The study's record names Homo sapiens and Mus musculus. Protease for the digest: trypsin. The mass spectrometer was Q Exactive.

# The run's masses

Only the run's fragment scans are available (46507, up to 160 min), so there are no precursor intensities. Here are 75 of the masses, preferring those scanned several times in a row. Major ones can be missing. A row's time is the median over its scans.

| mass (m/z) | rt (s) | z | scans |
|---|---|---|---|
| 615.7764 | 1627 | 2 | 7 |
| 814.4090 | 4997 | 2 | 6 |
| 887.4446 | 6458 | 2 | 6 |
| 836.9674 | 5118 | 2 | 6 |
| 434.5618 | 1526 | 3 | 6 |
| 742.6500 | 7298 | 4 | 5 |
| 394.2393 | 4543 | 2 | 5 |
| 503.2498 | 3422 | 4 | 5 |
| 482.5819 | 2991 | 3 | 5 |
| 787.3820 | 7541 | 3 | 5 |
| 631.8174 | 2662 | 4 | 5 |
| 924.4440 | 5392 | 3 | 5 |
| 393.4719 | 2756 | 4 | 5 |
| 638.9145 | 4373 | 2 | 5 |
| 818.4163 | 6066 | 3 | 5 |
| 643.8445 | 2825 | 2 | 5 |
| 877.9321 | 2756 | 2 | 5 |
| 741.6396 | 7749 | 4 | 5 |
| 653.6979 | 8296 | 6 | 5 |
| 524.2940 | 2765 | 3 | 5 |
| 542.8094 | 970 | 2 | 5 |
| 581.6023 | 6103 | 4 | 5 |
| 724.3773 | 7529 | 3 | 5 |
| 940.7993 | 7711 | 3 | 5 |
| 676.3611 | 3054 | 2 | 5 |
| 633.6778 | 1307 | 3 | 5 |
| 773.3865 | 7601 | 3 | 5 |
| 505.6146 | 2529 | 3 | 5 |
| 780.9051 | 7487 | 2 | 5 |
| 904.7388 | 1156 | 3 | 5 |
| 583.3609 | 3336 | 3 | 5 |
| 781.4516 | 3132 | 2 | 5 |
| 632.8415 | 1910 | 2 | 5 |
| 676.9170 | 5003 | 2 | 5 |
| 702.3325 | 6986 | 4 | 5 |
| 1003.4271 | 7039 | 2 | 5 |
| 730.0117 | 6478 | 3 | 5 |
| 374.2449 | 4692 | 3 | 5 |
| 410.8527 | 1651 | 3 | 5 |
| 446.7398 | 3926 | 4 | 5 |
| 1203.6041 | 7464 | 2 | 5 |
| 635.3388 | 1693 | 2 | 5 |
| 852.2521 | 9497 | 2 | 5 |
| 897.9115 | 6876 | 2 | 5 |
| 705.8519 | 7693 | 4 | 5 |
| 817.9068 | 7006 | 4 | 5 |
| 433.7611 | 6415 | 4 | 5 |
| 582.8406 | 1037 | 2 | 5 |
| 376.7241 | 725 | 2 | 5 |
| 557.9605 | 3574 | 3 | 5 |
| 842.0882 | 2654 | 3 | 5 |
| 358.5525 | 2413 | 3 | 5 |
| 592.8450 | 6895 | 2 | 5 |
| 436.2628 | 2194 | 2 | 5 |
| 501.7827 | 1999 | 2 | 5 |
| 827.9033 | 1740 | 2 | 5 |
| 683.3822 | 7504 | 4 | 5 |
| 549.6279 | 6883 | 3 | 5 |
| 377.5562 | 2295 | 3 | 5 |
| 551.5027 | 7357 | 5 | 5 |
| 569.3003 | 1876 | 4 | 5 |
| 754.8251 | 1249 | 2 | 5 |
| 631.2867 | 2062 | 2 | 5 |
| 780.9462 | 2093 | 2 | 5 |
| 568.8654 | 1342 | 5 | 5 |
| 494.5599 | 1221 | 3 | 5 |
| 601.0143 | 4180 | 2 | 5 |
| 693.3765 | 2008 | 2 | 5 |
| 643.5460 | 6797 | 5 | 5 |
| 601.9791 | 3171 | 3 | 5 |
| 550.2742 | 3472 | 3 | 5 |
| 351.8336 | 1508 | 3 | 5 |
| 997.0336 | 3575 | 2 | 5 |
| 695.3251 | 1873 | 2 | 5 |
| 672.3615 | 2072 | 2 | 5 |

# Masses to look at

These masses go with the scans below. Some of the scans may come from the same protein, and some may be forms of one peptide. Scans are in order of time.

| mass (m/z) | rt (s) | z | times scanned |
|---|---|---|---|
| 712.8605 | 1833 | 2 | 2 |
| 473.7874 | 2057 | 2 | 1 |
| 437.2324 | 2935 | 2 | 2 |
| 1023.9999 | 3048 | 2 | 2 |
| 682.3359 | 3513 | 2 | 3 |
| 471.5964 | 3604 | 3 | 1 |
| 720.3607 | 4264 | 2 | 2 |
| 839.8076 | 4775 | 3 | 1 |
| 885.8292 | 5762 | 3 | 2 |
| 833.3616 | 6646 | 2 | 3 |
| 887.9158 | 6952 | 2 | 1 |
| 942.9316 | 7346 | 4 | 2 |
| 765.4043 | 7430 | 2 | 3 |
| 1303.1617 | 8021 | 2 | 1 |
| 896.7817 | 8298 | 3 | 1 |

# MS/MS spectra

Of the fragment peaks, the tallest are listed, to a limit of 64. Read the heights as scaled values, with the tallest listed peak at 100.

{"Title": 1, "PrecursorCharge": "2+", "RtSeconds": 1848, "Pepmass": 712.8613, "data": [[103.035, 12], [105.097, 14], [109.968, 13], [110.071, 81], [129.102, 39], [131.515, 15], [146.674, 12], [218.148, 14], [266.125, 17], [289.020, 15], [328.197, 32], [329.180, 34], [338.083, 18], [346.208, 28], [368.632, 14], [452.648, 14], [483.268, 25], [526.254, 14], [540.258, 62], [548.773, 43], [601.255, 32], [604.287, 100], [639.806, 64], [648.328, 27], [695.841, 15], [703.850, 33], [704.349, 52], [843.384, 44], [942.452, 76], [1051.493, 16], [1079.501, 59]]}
Explained peaks: 218.148: y2+; 346.208: y3+; 483.268: y4+; 601.255: b5+; 843.384: b7+; 942.452: b8+; 1079.501: b9+; 540.258: b9++; 604.287: b10++; 639.806: b11++; 129.102: y1-H2O+; 328.197: y3-H2O+; 329.180: y3-NH3+; 1051.493: y9-NH3+; 526.254: y9-NH3++; 703.850: precursor-H2O++; 704.349: precursor-NH3++; 266.125: int. HQ; 110.071: imm. H
What it could be: {"EAREDLEVHQAK": "99%"}

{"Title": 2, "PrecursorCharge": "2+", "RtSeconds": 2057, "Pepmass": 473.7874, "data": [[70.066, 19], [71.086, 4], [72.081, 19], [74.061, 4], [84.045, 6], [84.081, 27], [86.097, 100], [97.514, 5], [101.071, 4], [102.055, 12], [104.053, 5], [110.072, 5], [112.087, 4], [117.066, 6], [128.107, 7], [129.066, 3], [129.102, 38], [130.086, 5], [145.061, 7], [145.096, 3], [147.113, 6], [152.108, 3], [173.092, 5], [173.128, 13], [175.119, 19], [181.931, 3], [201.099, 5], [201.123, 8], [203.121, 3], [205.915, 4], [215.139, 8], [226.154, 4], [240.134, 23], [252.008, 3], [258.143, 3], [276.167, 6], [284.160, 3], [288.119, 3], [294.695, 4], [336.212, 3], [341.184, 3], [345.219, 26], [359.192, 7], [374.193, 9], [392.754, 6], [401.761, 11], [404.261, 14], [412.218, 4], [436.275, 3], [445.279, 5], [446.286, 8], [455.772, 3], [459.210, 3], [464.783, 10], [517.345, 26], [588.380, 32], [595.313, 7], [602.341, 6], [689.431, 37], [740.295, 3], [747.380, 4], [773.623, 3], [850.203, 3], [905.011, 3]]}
Explained peaks: 175.119: y1+; 276.167: y2+; 404.261: y3+; 517.345: y4+; 588.380: y5+; 294.695: y5++; 689.431: y6+; 345.219: y6++; 401.761: y7++; 445.279: y8++; 145.061: b2+; 258.143: b3+; 359.192: b4+; 392.754: y7-H2O++; 436.275: y8-H2O++; 240.134: b3-H2O+; 341.184: b4-H2O+; 412.218: b5-H2O+; 117.066: a2+; 464.783: precursor-H2O++; 145.096: int. TA-CO; 173.092: int. TA; 173.128: int. SL-CO; 201.123: int. SL; 215.139: int. LT; 74.061: imm. T; 84.081: imm. K-NH3; 86.097: imm. L/I; 112.087: imm. R-NH3
What it could be: {"GSLTAIKTR": "99%"}

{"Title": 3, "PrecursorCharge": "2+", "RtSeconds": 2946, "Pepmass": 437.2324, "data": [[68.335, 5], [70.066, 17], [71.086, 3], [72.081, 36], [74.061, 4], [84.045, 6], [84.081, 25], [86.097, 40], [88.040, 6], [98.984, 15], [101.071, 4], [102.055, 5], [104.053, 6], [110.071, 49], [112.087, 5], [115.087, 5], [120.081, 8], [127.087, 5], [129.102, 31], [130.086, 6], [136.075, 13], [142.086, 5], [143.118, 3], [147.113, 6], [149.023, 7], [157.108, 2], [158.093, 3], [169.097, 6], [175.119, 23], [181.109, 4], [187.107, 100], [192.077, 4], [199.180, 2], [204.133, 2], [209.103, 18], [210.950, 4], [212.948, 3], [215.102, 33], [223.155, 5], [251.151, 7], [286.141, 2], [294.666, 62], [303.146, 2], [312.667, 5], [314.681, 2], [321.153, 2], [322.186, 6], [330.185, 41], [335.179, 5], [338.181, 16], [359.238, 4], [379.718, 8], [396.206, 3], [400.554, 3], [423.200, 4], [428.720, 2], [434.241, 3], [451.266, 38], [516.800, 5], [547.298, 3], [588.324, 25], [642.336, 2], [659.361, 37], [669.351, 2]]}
Explained peaks: 175.119: y1+; 338.181: y2+; 451.266: y3+; 588.324: y4+; 294.666: y4++; 659.361: y5+; 330.185: y5++; 379.718: y6++; 215.102: b2+; 286.141: b3+; 423.200: b4+; 157.108: y1-H2O+; 158.093: y1-NH3+; 321.153: y2-NH3+; 434.241: y3-NH3+; 642.336: y5-NH3+; 88.040: a1+; 187.107: a2+; 428.720: precursor-NH3++; 181.109: int. AH-CO; 209.103: int. AH; 223.155: int. HL-CO; 251.151: int. HL; 322.186: int. AHL; 72.081: imm. V; 86.097: imm. L/I; 110.071: imm. H; 112.087: imm. R-NH3; 136.075: imm. Y
What it could be: {"DVAHLYR": "99%"}

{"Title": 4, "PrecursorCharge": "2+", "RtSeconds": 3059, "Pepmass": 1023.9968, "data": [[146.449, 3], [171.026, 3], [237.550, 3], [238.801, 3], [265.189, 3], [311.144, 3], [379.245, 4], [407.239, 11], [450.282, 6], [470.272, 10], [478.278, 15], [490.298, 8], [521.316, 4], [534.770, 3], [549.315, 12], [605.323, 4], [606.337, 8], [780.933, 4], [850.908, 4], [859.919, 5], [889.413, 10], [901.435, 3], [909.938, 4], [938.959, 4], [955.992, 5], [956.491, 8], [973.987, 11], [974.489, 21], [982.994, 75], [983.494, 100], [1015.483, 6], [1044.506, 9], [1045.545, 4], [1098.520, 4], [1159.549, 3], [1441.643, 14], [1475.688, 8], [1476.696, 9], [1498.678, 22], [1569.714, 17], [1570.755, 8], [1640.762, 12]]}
Explained peaks: 470.272: y4+; 1044.506: y11+; 1159.549: y12+; 1441.643: y15+; 1498.678: y16+; 1569.714: y17+; 1640.762: y18+; 889.413: y19++; 938.959: y20++; 407.239: b4+; 478.278: b5+; 549.315: b6+; 606.337: b7+; 379.245: a4+; 450.282: a5+; 521.316: a6+; 1015.483: precursor-NH3++
What it could be: {"GLVHAAGPGQDSGSQAGSPPTR": "90%"}

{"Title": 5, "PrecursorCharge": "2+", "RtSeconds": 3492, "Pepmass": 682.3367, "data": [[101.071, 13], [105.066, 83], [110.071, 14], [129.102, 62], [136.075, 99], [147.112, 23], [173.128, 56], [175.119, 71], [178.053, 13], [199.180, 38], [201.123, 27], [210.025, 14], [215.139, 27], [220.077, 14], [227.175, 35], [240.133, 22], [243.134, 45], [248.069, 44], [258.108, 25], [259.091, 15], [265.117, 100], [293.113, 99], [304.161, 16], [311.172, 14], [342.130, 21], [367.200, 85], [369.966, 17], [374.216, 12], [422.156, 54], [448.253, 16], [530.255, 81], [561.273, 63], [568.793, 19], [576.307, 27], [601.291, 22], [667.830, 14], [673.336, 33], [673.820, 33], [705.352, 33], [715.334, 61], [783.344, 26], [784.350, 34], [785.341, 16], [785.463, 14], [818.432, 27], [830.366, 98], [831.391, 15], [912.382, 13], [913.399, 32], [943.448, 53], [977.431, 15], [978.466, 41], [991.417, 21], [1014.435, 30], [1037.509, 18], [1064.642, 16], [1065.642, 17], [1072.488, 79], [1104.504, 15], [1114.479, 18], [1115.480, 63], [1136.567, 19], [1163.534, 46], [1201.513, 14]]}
Explained peaks: 175.119: y1+; 374.216: y3+; 576.307: y5+; 705.352: y6+; 818.432: y7+; 978.466: y8+; 1163.534: y10+; 201.123: b2+; 240.133: b3-H2O+; 173.128: a2+; 673.336: precursor-H2O++; 673.820: precursor-NH3++; 101.071: imm. Q
What it could be: {"TVGQC[Carbamidomethyl]LETTAQR": "99%"}

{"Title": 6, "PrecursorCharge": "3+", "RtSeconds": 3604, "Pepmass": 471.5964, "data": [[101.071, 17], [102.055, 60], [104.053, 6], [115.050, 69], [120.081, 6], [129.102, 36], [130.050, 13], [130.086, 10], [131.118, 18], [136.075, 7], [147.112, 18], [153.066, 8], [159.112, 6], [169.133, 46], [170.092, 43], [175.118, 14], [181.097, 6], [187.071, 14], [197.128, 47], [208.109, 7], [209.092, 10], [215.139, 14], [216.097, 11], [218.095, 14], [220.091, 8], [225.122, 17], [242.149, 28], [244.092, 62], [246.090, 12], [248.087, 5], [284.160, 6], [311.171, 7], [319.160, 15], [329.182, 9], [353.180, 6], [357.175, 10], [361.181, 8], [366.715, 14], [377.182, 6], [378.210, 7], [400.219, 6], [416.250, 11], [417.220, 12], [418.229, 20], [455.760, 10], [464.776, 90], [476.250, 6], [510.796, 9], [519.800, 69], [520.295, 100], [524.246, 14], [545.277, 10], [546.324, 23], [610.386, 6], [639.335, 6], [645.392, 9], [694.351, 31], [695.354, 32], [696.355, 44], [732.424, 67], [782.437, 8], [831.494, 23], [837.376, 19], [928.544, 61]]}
Explained peaks: 147.112: y1+; 319.160: y3+; 418.229: y4+; 546.324: y5+; 645.392: y6+; 732.424: y7+; 366.715: y7++; 831.494: y8+; 416.250: y8++; 928.544: y9+; 464.776: y9++; 115.050: b2+; 244.092: b3+; 357.175: b4+; 129.102: y1-H2O+; 130.086: y1-NH3+; 400.219: y4-H2O+; 519.800: y10-H2O++; 520.295: y10-NH3++; 216.097: a3+; 329.182: a4+; 169.133: int. PV-CO; 187.071: int. GE; 197.128: int. PV; 242.149: int. IQ; 284.160: int. PVS; 101.071: imm. Q; 102.055: imm. E
What it could be: {"GGEIQPVSVKVGDK": "99%"}

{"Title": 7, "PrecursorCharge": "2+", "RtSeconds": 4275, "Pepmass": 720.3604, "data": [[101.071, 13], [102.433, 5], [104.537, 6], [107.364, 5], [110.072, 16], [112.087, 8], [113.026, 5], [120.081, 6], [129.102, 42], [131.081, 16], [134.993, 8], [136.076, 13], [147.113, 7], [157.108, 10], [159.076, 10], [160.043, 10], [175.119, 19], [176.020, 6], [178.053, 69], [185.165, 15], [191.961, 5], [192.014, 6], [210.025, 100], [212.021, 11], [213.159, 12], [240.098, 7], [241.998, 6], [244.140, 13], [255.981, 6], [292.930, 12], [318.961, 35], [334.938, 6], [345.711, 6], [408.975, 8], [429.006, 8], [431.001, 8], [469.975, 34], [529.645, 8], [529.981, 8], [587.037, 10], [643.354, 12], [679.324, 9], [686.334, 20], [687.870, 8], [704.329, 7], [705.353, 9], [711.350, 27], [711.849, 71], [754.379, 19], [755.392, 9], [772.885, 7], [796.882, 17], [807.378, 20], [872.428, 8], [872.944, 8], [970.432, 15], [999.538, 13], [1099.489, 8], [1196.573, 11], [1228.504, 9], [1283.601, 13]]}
Explained peaks: 175.119: y1+; 686.334: y7+; 1196.573: y12+; 1283.601: y13+; 244.140: b2+; 754.379: b7+; 157.108: y1-H2O+; 711.350: precursor-H2O++; 711.849: precursor-NH3++; 112.087: imm. R-NH3
What it could be: {"RSPGNLEGPWGGGR": "90%"}

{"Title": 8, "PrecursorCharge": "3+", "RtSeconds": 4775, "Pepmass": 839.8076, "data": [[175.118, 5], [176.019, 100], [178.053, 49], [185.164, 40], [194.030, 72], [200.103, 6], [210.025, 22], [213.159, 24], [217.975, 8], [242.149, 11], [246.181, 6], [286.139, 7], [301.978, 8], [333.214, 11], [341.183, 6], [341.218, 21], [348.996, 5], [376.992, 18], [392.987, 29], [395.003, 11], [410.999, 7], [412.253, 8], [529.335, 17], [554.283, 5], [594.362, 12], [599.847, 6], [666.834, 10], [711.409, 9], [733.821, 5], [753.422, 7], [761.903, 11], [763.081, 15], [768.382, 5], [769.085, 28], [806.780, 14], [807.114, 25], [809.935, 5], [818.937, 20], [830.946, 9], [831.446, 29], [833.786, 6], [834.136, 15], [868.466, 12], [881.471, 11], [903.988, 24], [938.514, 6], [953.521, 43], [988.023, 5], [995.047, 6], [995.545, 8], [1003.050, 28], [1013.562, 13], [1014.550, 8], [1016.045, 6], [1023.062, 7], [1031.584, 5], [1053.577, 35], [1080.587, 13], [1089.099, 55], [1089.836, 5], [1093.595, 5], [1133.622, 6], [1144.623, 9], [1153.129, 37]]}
Explained peaks: none made
What it could be: none found

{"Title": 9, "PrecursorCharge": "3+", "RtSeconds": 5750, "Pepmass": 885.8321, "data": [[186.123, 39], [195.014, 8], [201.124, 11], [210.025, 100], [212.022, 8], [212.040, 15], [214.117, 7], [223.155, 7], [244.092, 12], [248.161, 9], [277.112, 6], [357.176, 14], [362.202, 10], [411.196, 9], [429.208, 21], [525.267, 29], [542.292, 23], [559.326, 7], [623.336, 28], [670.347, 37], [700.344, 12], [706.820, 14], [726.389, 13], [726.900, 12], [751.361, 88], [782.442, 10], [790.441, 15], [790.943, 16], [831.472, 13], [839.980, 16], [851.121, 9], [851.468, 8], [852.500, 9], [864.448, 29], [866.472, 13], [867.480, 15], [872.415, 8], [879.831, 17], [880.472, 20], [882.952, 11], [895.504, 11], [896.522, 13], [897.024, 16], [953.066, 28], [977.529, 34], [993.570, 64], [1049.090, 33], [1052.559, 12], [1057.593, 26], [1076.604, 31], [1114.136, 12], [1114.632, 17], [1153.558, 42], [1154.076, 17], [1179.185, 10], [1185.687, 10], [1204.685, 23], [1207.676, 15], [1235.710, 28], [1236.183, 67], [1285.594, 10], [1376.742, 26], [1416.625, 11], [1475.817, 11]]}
Explained peaks: 248.161: y2+; 362.202: y4+; 525.267: y5+; 751.361: y7+; 864.448: y8+; 977.529: y9+; 1076.604: y10+; 1204.685: y11+; 1376.742: y13+; 1475.817: y14+; 895.504: y17++; 993.570: y19++; 1057.593: y20++; 1114.136: y21++; 186.123: b2+; 429.208: b5+; 542.292: b6+; 670.347: b7+; 866.472: b9+; 1052.559: b11+; 726.389: b15++; 790.441: b16++; 839.980: b17++; 896.522: b18++; 953.066: b19++; 1049.090: y20-NH3++; 411.196: b5-H2O+; 831.472: b17-NH3++; 879.831: precursor-H2O+++; 244.092: int. GGE; 357.176: int. GGEI; 790.943: b16++ 13C; 897.024: b18++ 13C; 1114.632: y21++ 13C
What it could be: {"GKGGEIQPVSVKVGDKVLLPEYGGTK": "99%"}

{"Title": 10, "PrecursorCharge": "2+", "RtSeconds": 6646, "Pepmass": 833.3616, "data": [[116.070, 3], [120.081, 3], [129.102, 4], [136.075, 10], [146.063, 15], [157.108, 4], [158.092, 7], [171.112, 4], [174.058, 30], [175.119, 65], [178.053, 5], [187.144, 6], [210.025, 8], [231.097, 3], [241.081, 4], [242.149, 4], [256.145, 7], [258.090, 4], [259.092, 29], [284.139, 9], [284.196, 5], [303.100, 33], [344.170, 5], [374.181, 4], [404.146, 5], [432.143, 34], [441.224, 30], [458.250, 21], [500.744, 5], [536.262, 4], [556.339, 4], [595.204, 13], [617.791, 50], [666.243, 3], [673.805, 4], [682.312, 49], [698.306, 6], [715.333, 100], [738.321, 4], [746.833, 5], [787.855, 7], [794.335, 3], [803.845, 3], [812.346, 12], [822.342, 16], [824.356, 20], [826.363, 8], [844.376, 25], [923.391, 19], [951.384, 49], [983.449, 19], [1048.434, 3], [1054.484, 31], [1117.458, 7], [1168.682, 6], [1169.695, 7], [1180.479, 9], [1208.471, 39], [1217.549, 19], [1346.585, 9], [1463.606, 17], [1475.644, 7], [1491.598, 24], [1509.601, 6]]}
Explained peaks: 175.119: y1+; 458.250: y3+; 715.333: y5+; 844.376: y6+; 500.744: y7++; 536.262: y8++; 617.791: y9++; 682.312: y10++; 746.833: y11++; 174.058: b1+; 303.100: b2+; 432.143: b3+; 595.204: b4+; 666.243: b5+; 822.342: b6+; 951.384: b7+; 1048.434: b8+; 1208.471: b9+; 1491.598: b11+; 157.108: y1-H2O+; 158.092: y1-NH3+; 344.170: y2-NH3+; 441.224: y3-NH3+; 698.306: y5-NH3+; 826.363: y6-H2O+; 983.449: y7-NH3+; 1054.484: y8-NH3+; 1217.549: y9-NH3+; 1346.585: y10-NH3+; 673.805: y10-NH3++; 1475.644: y11-NH3+; 738.321: y11-NH3++; 146.063: a1+; 404.146: a3+; 923.391: a7+; 1180.479: a9+; 1463.606: a11+; 824.356: precursor-H2O++; 231.097: int. EE-CO; 241.081: int. EE-H2O; 256.145: int. PW-CO; 258.090: int. PC[Carbamidomethyl]; 259.092: int. EE; 284.139: int. PW; 136.075: imm. Y
What it could be: {"[Acetyl]-MEEYAREPC[Carbamidomethyl]PWR": "99%"}

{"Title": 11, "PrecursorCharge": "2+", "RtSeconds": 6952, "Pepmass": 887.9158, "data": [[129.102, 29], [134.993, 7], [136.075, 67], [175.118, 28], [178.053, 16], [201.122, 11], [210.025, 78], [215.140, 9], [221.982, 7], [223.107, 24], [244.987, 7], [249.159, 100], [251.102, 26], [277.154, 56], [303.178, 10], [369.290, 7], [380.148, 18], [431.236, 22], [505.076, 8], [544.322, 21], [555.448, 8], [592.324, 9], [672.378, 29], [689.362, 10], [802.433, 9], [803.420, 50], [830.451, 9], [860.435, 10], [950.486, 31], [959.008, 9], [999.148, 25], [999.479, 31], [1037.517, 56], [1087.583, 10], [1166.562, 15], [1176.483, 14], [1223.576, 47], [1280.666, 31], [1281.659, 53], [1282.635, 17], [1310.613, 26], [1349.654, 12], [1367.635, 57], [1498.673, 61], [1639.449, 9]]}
Explained peaks: 175.118: y1+; 303.178: y2+; 431.236: y3+; 544.322: y4+; 672.378: y5+; 803.420: y6+; 950.486: y7+; 1037.517: y8+; 1166.562: y9+; 1223.576: y10+; 1310.613: y11+; 1367.635: y12+; 1498.673: y13+; 277.154: b2+; 249.159: a2+; 136.075: imm. Y
What it could be: {"YIMGSGESFMQLQQR": "99%"}

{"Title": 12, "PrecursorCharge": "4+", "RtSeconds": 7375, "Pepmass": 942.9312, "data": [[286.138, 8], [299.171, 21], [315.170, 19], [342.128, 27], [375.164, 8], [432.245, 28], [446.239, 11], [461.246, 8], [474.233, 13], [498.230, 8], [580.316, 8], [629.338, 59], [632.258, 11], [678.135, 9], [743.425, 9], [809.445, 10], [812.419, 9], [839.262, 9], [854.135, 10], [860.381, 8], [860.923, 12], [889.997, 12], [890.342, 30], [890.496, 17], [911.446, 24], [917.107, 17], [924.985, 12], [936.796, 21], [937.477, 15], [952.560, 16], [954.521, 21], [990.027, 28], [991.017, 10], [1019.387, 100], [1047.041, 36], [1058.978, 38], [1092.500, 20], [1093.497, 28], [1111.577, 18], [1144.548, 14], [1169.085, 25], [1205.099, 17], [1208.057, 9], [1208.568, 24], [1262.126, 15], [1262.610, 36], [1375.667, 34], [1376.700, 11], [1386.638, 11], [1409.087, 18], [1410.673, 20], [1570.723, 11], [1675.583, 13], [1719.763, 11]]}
Explained peaks: 461.246: y4+; 629.338: y6+; 315.170: y6++; 952.560: y9+; 432.245: y12+++; 889.997: y16++; 954.521: y17++; 990.027: y18++; 1047.041: y19++; 1111.577: y20++; 1169.085: y21++; 1262.126: y23++; 917.107: y25+++; 632.258: b6+; 890.342: b8+; 1019.387: b9+; 342.128: int. PED; 890.496: y16++ 13C
What it could be: {"SRTGDDEEEPEDADENAEEELLRGEPLLPAGTQR isolated at M+1": "15%", "SRTGDDEEEPEDADEN[Deamidated]AEEELLRGEPLLPAGTQR": "15%"}
Deamidation and a 13C precursor both add about 1 Da.

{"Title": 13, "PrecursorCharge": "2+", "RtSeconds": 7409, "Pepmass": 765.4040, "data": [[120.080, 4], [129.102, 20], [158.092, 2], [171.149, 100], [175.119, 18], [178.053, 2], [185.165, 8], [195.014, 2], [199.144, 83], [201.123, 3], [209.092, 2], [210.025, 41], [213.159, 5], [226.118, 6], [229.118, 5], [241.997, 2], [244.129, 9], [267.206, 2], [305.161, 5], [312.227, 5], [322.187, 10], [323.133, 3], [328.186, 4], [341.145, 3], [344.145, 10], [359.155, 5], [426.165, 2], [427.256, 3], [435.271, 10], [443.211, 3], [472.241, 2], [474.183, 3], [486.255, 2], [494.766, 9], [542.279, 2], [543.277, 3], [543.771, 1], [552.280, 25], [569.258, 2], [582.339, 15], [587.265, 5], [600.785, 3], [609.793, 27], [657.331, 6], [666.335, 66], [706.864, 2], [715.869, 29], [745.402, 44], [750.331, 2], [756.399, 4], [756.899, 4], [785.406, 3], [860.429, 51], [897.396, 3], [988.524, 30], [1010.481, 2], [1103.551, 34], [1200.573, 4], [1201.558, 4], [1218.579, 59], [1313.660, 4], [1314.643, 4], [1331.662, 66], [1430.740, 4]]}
Explained peaks: 175.119: y1+; 322.187: y2+; 435.271: y3+; 582.339: y4+; 745.402: y5+; 860.429: y6+; 988.524: y7+; 494.766: y7++; 1103.551: y8+; 552.280: y8++; 1218.579: y9+; 609.793: y9++; 1331.662: y10+; 666.335: y10++; 1430.740: y11+; 715.869: y11++; 199.144: b2+; 312.227: b3+; 427.256: b4+; 542.279: b5+; 785.406: b7+; 158.092: y1-NH3+; 305.161: y2-NH3+; 486.255: y7-NH3++; 543.277: y8-H2O++; 543.771: y8-NH3++; 1200.573: y9-H2O+; 1201.558: y9-NH3+; 600.785: y9-H2O++; 1313.660: y10-H2O+; 1314.643: y10-NH3+; 657.331: y10-H2O++; 706.864: y11-H2O++; 171.149: a2+; 756.399: precursor-H2O++; 185.165: int. VL-CO; 201.123: int. LD-CO; 213.159: int. VL; 229.118: int. LD; 244.129: int. DK; 328.186: int. VLD; 344.145: int. LDD; 359.155: int. DDK; 426.165: int. DYF; 443.211: int. VLDD; 472.241: int. LDDK; 474.183: int. DDKD; 120.080: imm. F; 756.899: precursor-H2O++ 13C
What it could be: {"VVLDDKDYFLFR": "99%"}

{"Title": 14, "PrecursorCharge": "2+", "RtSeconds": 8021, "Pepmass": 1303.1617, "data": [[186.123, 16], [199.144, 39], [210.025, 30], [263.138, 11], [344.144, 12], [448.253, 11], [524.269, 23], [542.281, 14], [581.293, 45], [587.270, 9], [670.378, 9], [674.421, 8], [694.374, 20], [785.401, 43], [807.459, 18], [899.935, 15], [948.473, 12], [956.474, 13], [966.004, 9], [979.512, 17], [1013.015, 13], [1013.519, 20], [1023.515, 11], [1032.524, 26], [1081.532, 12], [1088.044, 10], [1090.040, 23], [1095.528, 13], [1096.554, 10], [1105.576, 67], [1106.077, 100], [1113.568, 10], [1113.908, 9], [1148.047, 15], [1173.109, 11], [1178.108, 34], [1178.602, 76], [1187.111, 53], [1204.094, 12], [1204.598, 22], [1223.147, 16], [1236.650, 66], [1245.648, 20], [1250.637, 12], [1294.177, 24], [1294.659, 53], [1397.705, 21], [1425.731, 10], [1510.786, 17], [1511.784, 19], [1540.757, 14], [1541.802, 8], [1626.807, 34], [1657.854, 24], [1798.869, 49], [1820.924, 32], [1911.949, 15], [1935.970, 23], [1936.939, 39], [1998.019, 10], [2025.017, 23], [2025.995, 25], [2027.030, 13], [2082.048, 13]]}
Against scan 13, this peptide measures about 1075.52 Da heavier. The peaks in common include scan 13's b2+, b5+ and b7+. Moved by the same mass: that scan's y1+ to 1250.637 (y11+ here), y2+ to 1397.705 (y12+ here), y3+ to 1510.786 (y13+ here), y4+ to 1657.854 (y14+ here), y5+ to 1820.924 (y15+ here).
Explained peaks: 524.269: y4+; 581.293: y5+; 694.374: y6+; 807.459: y7+; 979.512: y9+; 1250.637: y11+; 1397.705: y12+; 1510.786: y13+; 1657.854: y14+; 1820.924: y15+; 1935.970: y16+; 1032.524: y17++; 1090.040: y18++; 1204.094: y20++; 199.144: b2+; 542.281: b5+; 670.378: b6+; 785.401: b7+; 948.473: b8+; 1095.528: b9+; 1511.784: b12+; 1626.807: b13+; 1798.869: b15+; 899.935: b15++; 1911.949: b16+; 956.474: b16++; 2025.017: b17+; 1013.015: b17++; 2082.048: b18+; 1105.576: b19++; 1187.111: b20++; 1236.650: b21++; 1023.515: y17-H2O++; 1081.532: y18-NH3++; 1178.108: b20-H2O++; 1178.602: b20-NH3++; 1294.659: precursor-NH3++; 186.123: int. GK; 263.138: int. YV; 344.144: int. LDD; 448.253: int. GKYV; 1013.519: b17++ 13C; 1106.077: b19++ 13C; 1204.598: y20++ 13C
What it could be: {"VVLDDKDYFLFRDGDILGKYVD": "99%"}

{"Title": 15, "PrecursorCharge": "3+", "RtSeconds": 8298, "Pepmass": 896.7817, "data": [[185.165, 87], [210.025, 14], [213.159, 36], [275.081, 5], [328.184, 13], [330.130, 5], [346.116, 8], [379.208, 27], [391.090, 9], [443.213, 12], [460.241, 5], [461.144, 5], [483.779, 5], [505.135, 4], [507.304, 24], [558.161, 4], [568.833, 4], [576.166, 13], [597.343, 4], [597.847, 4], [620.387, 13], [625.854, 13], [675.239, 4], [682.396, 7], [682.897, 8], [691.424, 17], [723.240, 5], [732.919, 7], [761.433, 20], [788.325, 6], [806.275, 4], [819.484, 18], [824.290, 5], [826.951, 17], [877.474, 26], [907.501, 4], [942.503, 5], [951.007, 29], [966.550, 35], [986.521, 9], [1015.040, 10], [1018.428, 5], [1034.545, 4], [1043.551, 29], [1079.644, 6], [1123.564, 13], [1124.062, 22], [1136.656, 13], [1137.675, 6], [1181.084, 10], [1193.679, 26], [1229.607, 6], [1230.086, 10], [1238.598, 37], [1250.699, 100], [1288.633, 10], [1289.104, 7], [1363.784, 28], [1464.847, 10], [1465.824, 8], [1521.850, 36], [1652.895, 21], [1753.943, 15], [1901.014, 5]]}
Explained peaks: 379.208: y3+; 507.304: y4+; 620.387: y5+; 691.424: y6+; 819.484: y7+; 966.550: y8+; 483.779: y8++; 1079.644: y9+; 1136.656: y10+; 568.833: y10++; 1193.679: y11+; 597.343: y11++; 1250.699: y12+; 625.854: y12++; 1363.784: y13+; 682.396: y13++; 732.919: y14++; 1521.850: y15+; 761.433: y15++; 1652.895: y16+; 826.951: y16++; 1753.943: y17+; 877.474: y17++; 1901.014: y18+; 951.007: y18++; 986.521: y19++; 1015.040: y20++; 1043.551: y21++; 1123.564: y22++; 1181.084: y23++; 1238.598: y24++; 213.159: b2+; 328.184: b3+; 443.213: b4+; 788.325: b8+; 942.503: y18-NH3++; 1034.545: y21-H2O++; 1230.086: y24-NH3++; 1018.428: b10-H2O+; 185.165: a2+; 275.081: int. C[Carbamidomethyl]GG; 330.130: int. VDD; 346.116: int. C[Carbamidomethyl]GGA; 391.090: int. DDC[Carbamidomethyl]; 597.847: y11++ 13C; 682.897: y13++ 13C; 1124.062: y22++ 13C
What it could be: {"IVDDC[Carbamidomethyl]GGAFTMGTIGGGIFQAIKGFR": "99%"}

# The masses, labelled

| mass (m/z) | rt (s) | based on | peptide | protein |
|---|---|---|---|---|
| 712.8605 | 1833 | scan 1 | EAREDLEVHQAK | CCDC51 |
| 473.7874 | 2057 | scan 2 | GSLTAIKTR | TIMM17A |
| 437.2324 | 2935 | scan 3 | DVAHLYR | GTPBP6 |
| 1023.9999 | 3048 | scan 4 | GLVHAAGPGQDSGSQAGSPPTR | CCDC51 |
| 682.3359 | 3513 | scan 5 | TVGQC[Carbamidomethyl]LETTAQR | ACSF2 |
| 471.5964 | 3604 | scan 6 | GGEIQPVSVKVGDK | HSPE1 |
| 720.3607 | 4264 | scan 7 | RSPGNLEGPWGGGR | GTPBP6 |
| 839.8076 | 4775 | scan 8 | unknown | - |
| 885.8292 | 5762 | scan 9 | GKGGEIQPVSVKVGDKVLLPEYGGTK | HSPE1 |
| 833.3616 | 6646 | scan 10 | [Acetyl]-MEEYAREPC[Carbamidomethyl]PWR | TIMM17A (or a close relative) |
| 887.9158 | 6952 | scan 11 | YIMGSGESFMQLQQR | GTPBP6 |
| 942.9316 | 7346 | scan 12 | SRTGDDEEEPEDADENAEEELLRGEPLLPAGTQR isolated at M+1 (only a guess) | GTPBP6, if the peptide is right |
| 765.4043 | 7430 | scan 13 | VVLDDKDYFLFR | HSPE1 |
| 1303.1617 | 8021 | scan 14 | VVLDDKDYFLFRDGDILGKYVD | HSPE1 |
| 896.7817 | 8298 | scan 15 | IVDDC[Carbamidomethyl]GGAFTMGTIGGGIFQAIKGFR | TIMM17A |

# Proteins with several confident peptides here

- Scans 1 and 4: 2 peptides of Mitochondrial potassium channel (CCDC51, Q96ER9). These scans cover residues 118-129 and 271-292 of its 411 residues.
- Scans 2, 10 and 15: 3 peptides of Mitochondrial import inner membrane translocase subunit Tim17-A (TIMM17A, Q99595). These scans cover residues 1-38 and 50-58 of its 171 residues. 1 of the peptides could also come from a close relative.
- Scans 3, 7 and 11: 3 peptides of Putative GTP-binding protein 6 (GTPBP6, O43824). These scans cover residues 42-55, 236-242 and 248-262 of its 516 residues. Scan 12 may belong here too.
- Scans 6, 9, 13 and 14: 4 peptides of 10 kDa heat shock protein, mitochondrial (HSPE1, P61604). These scans cover residues 55-102 of its 102 residues.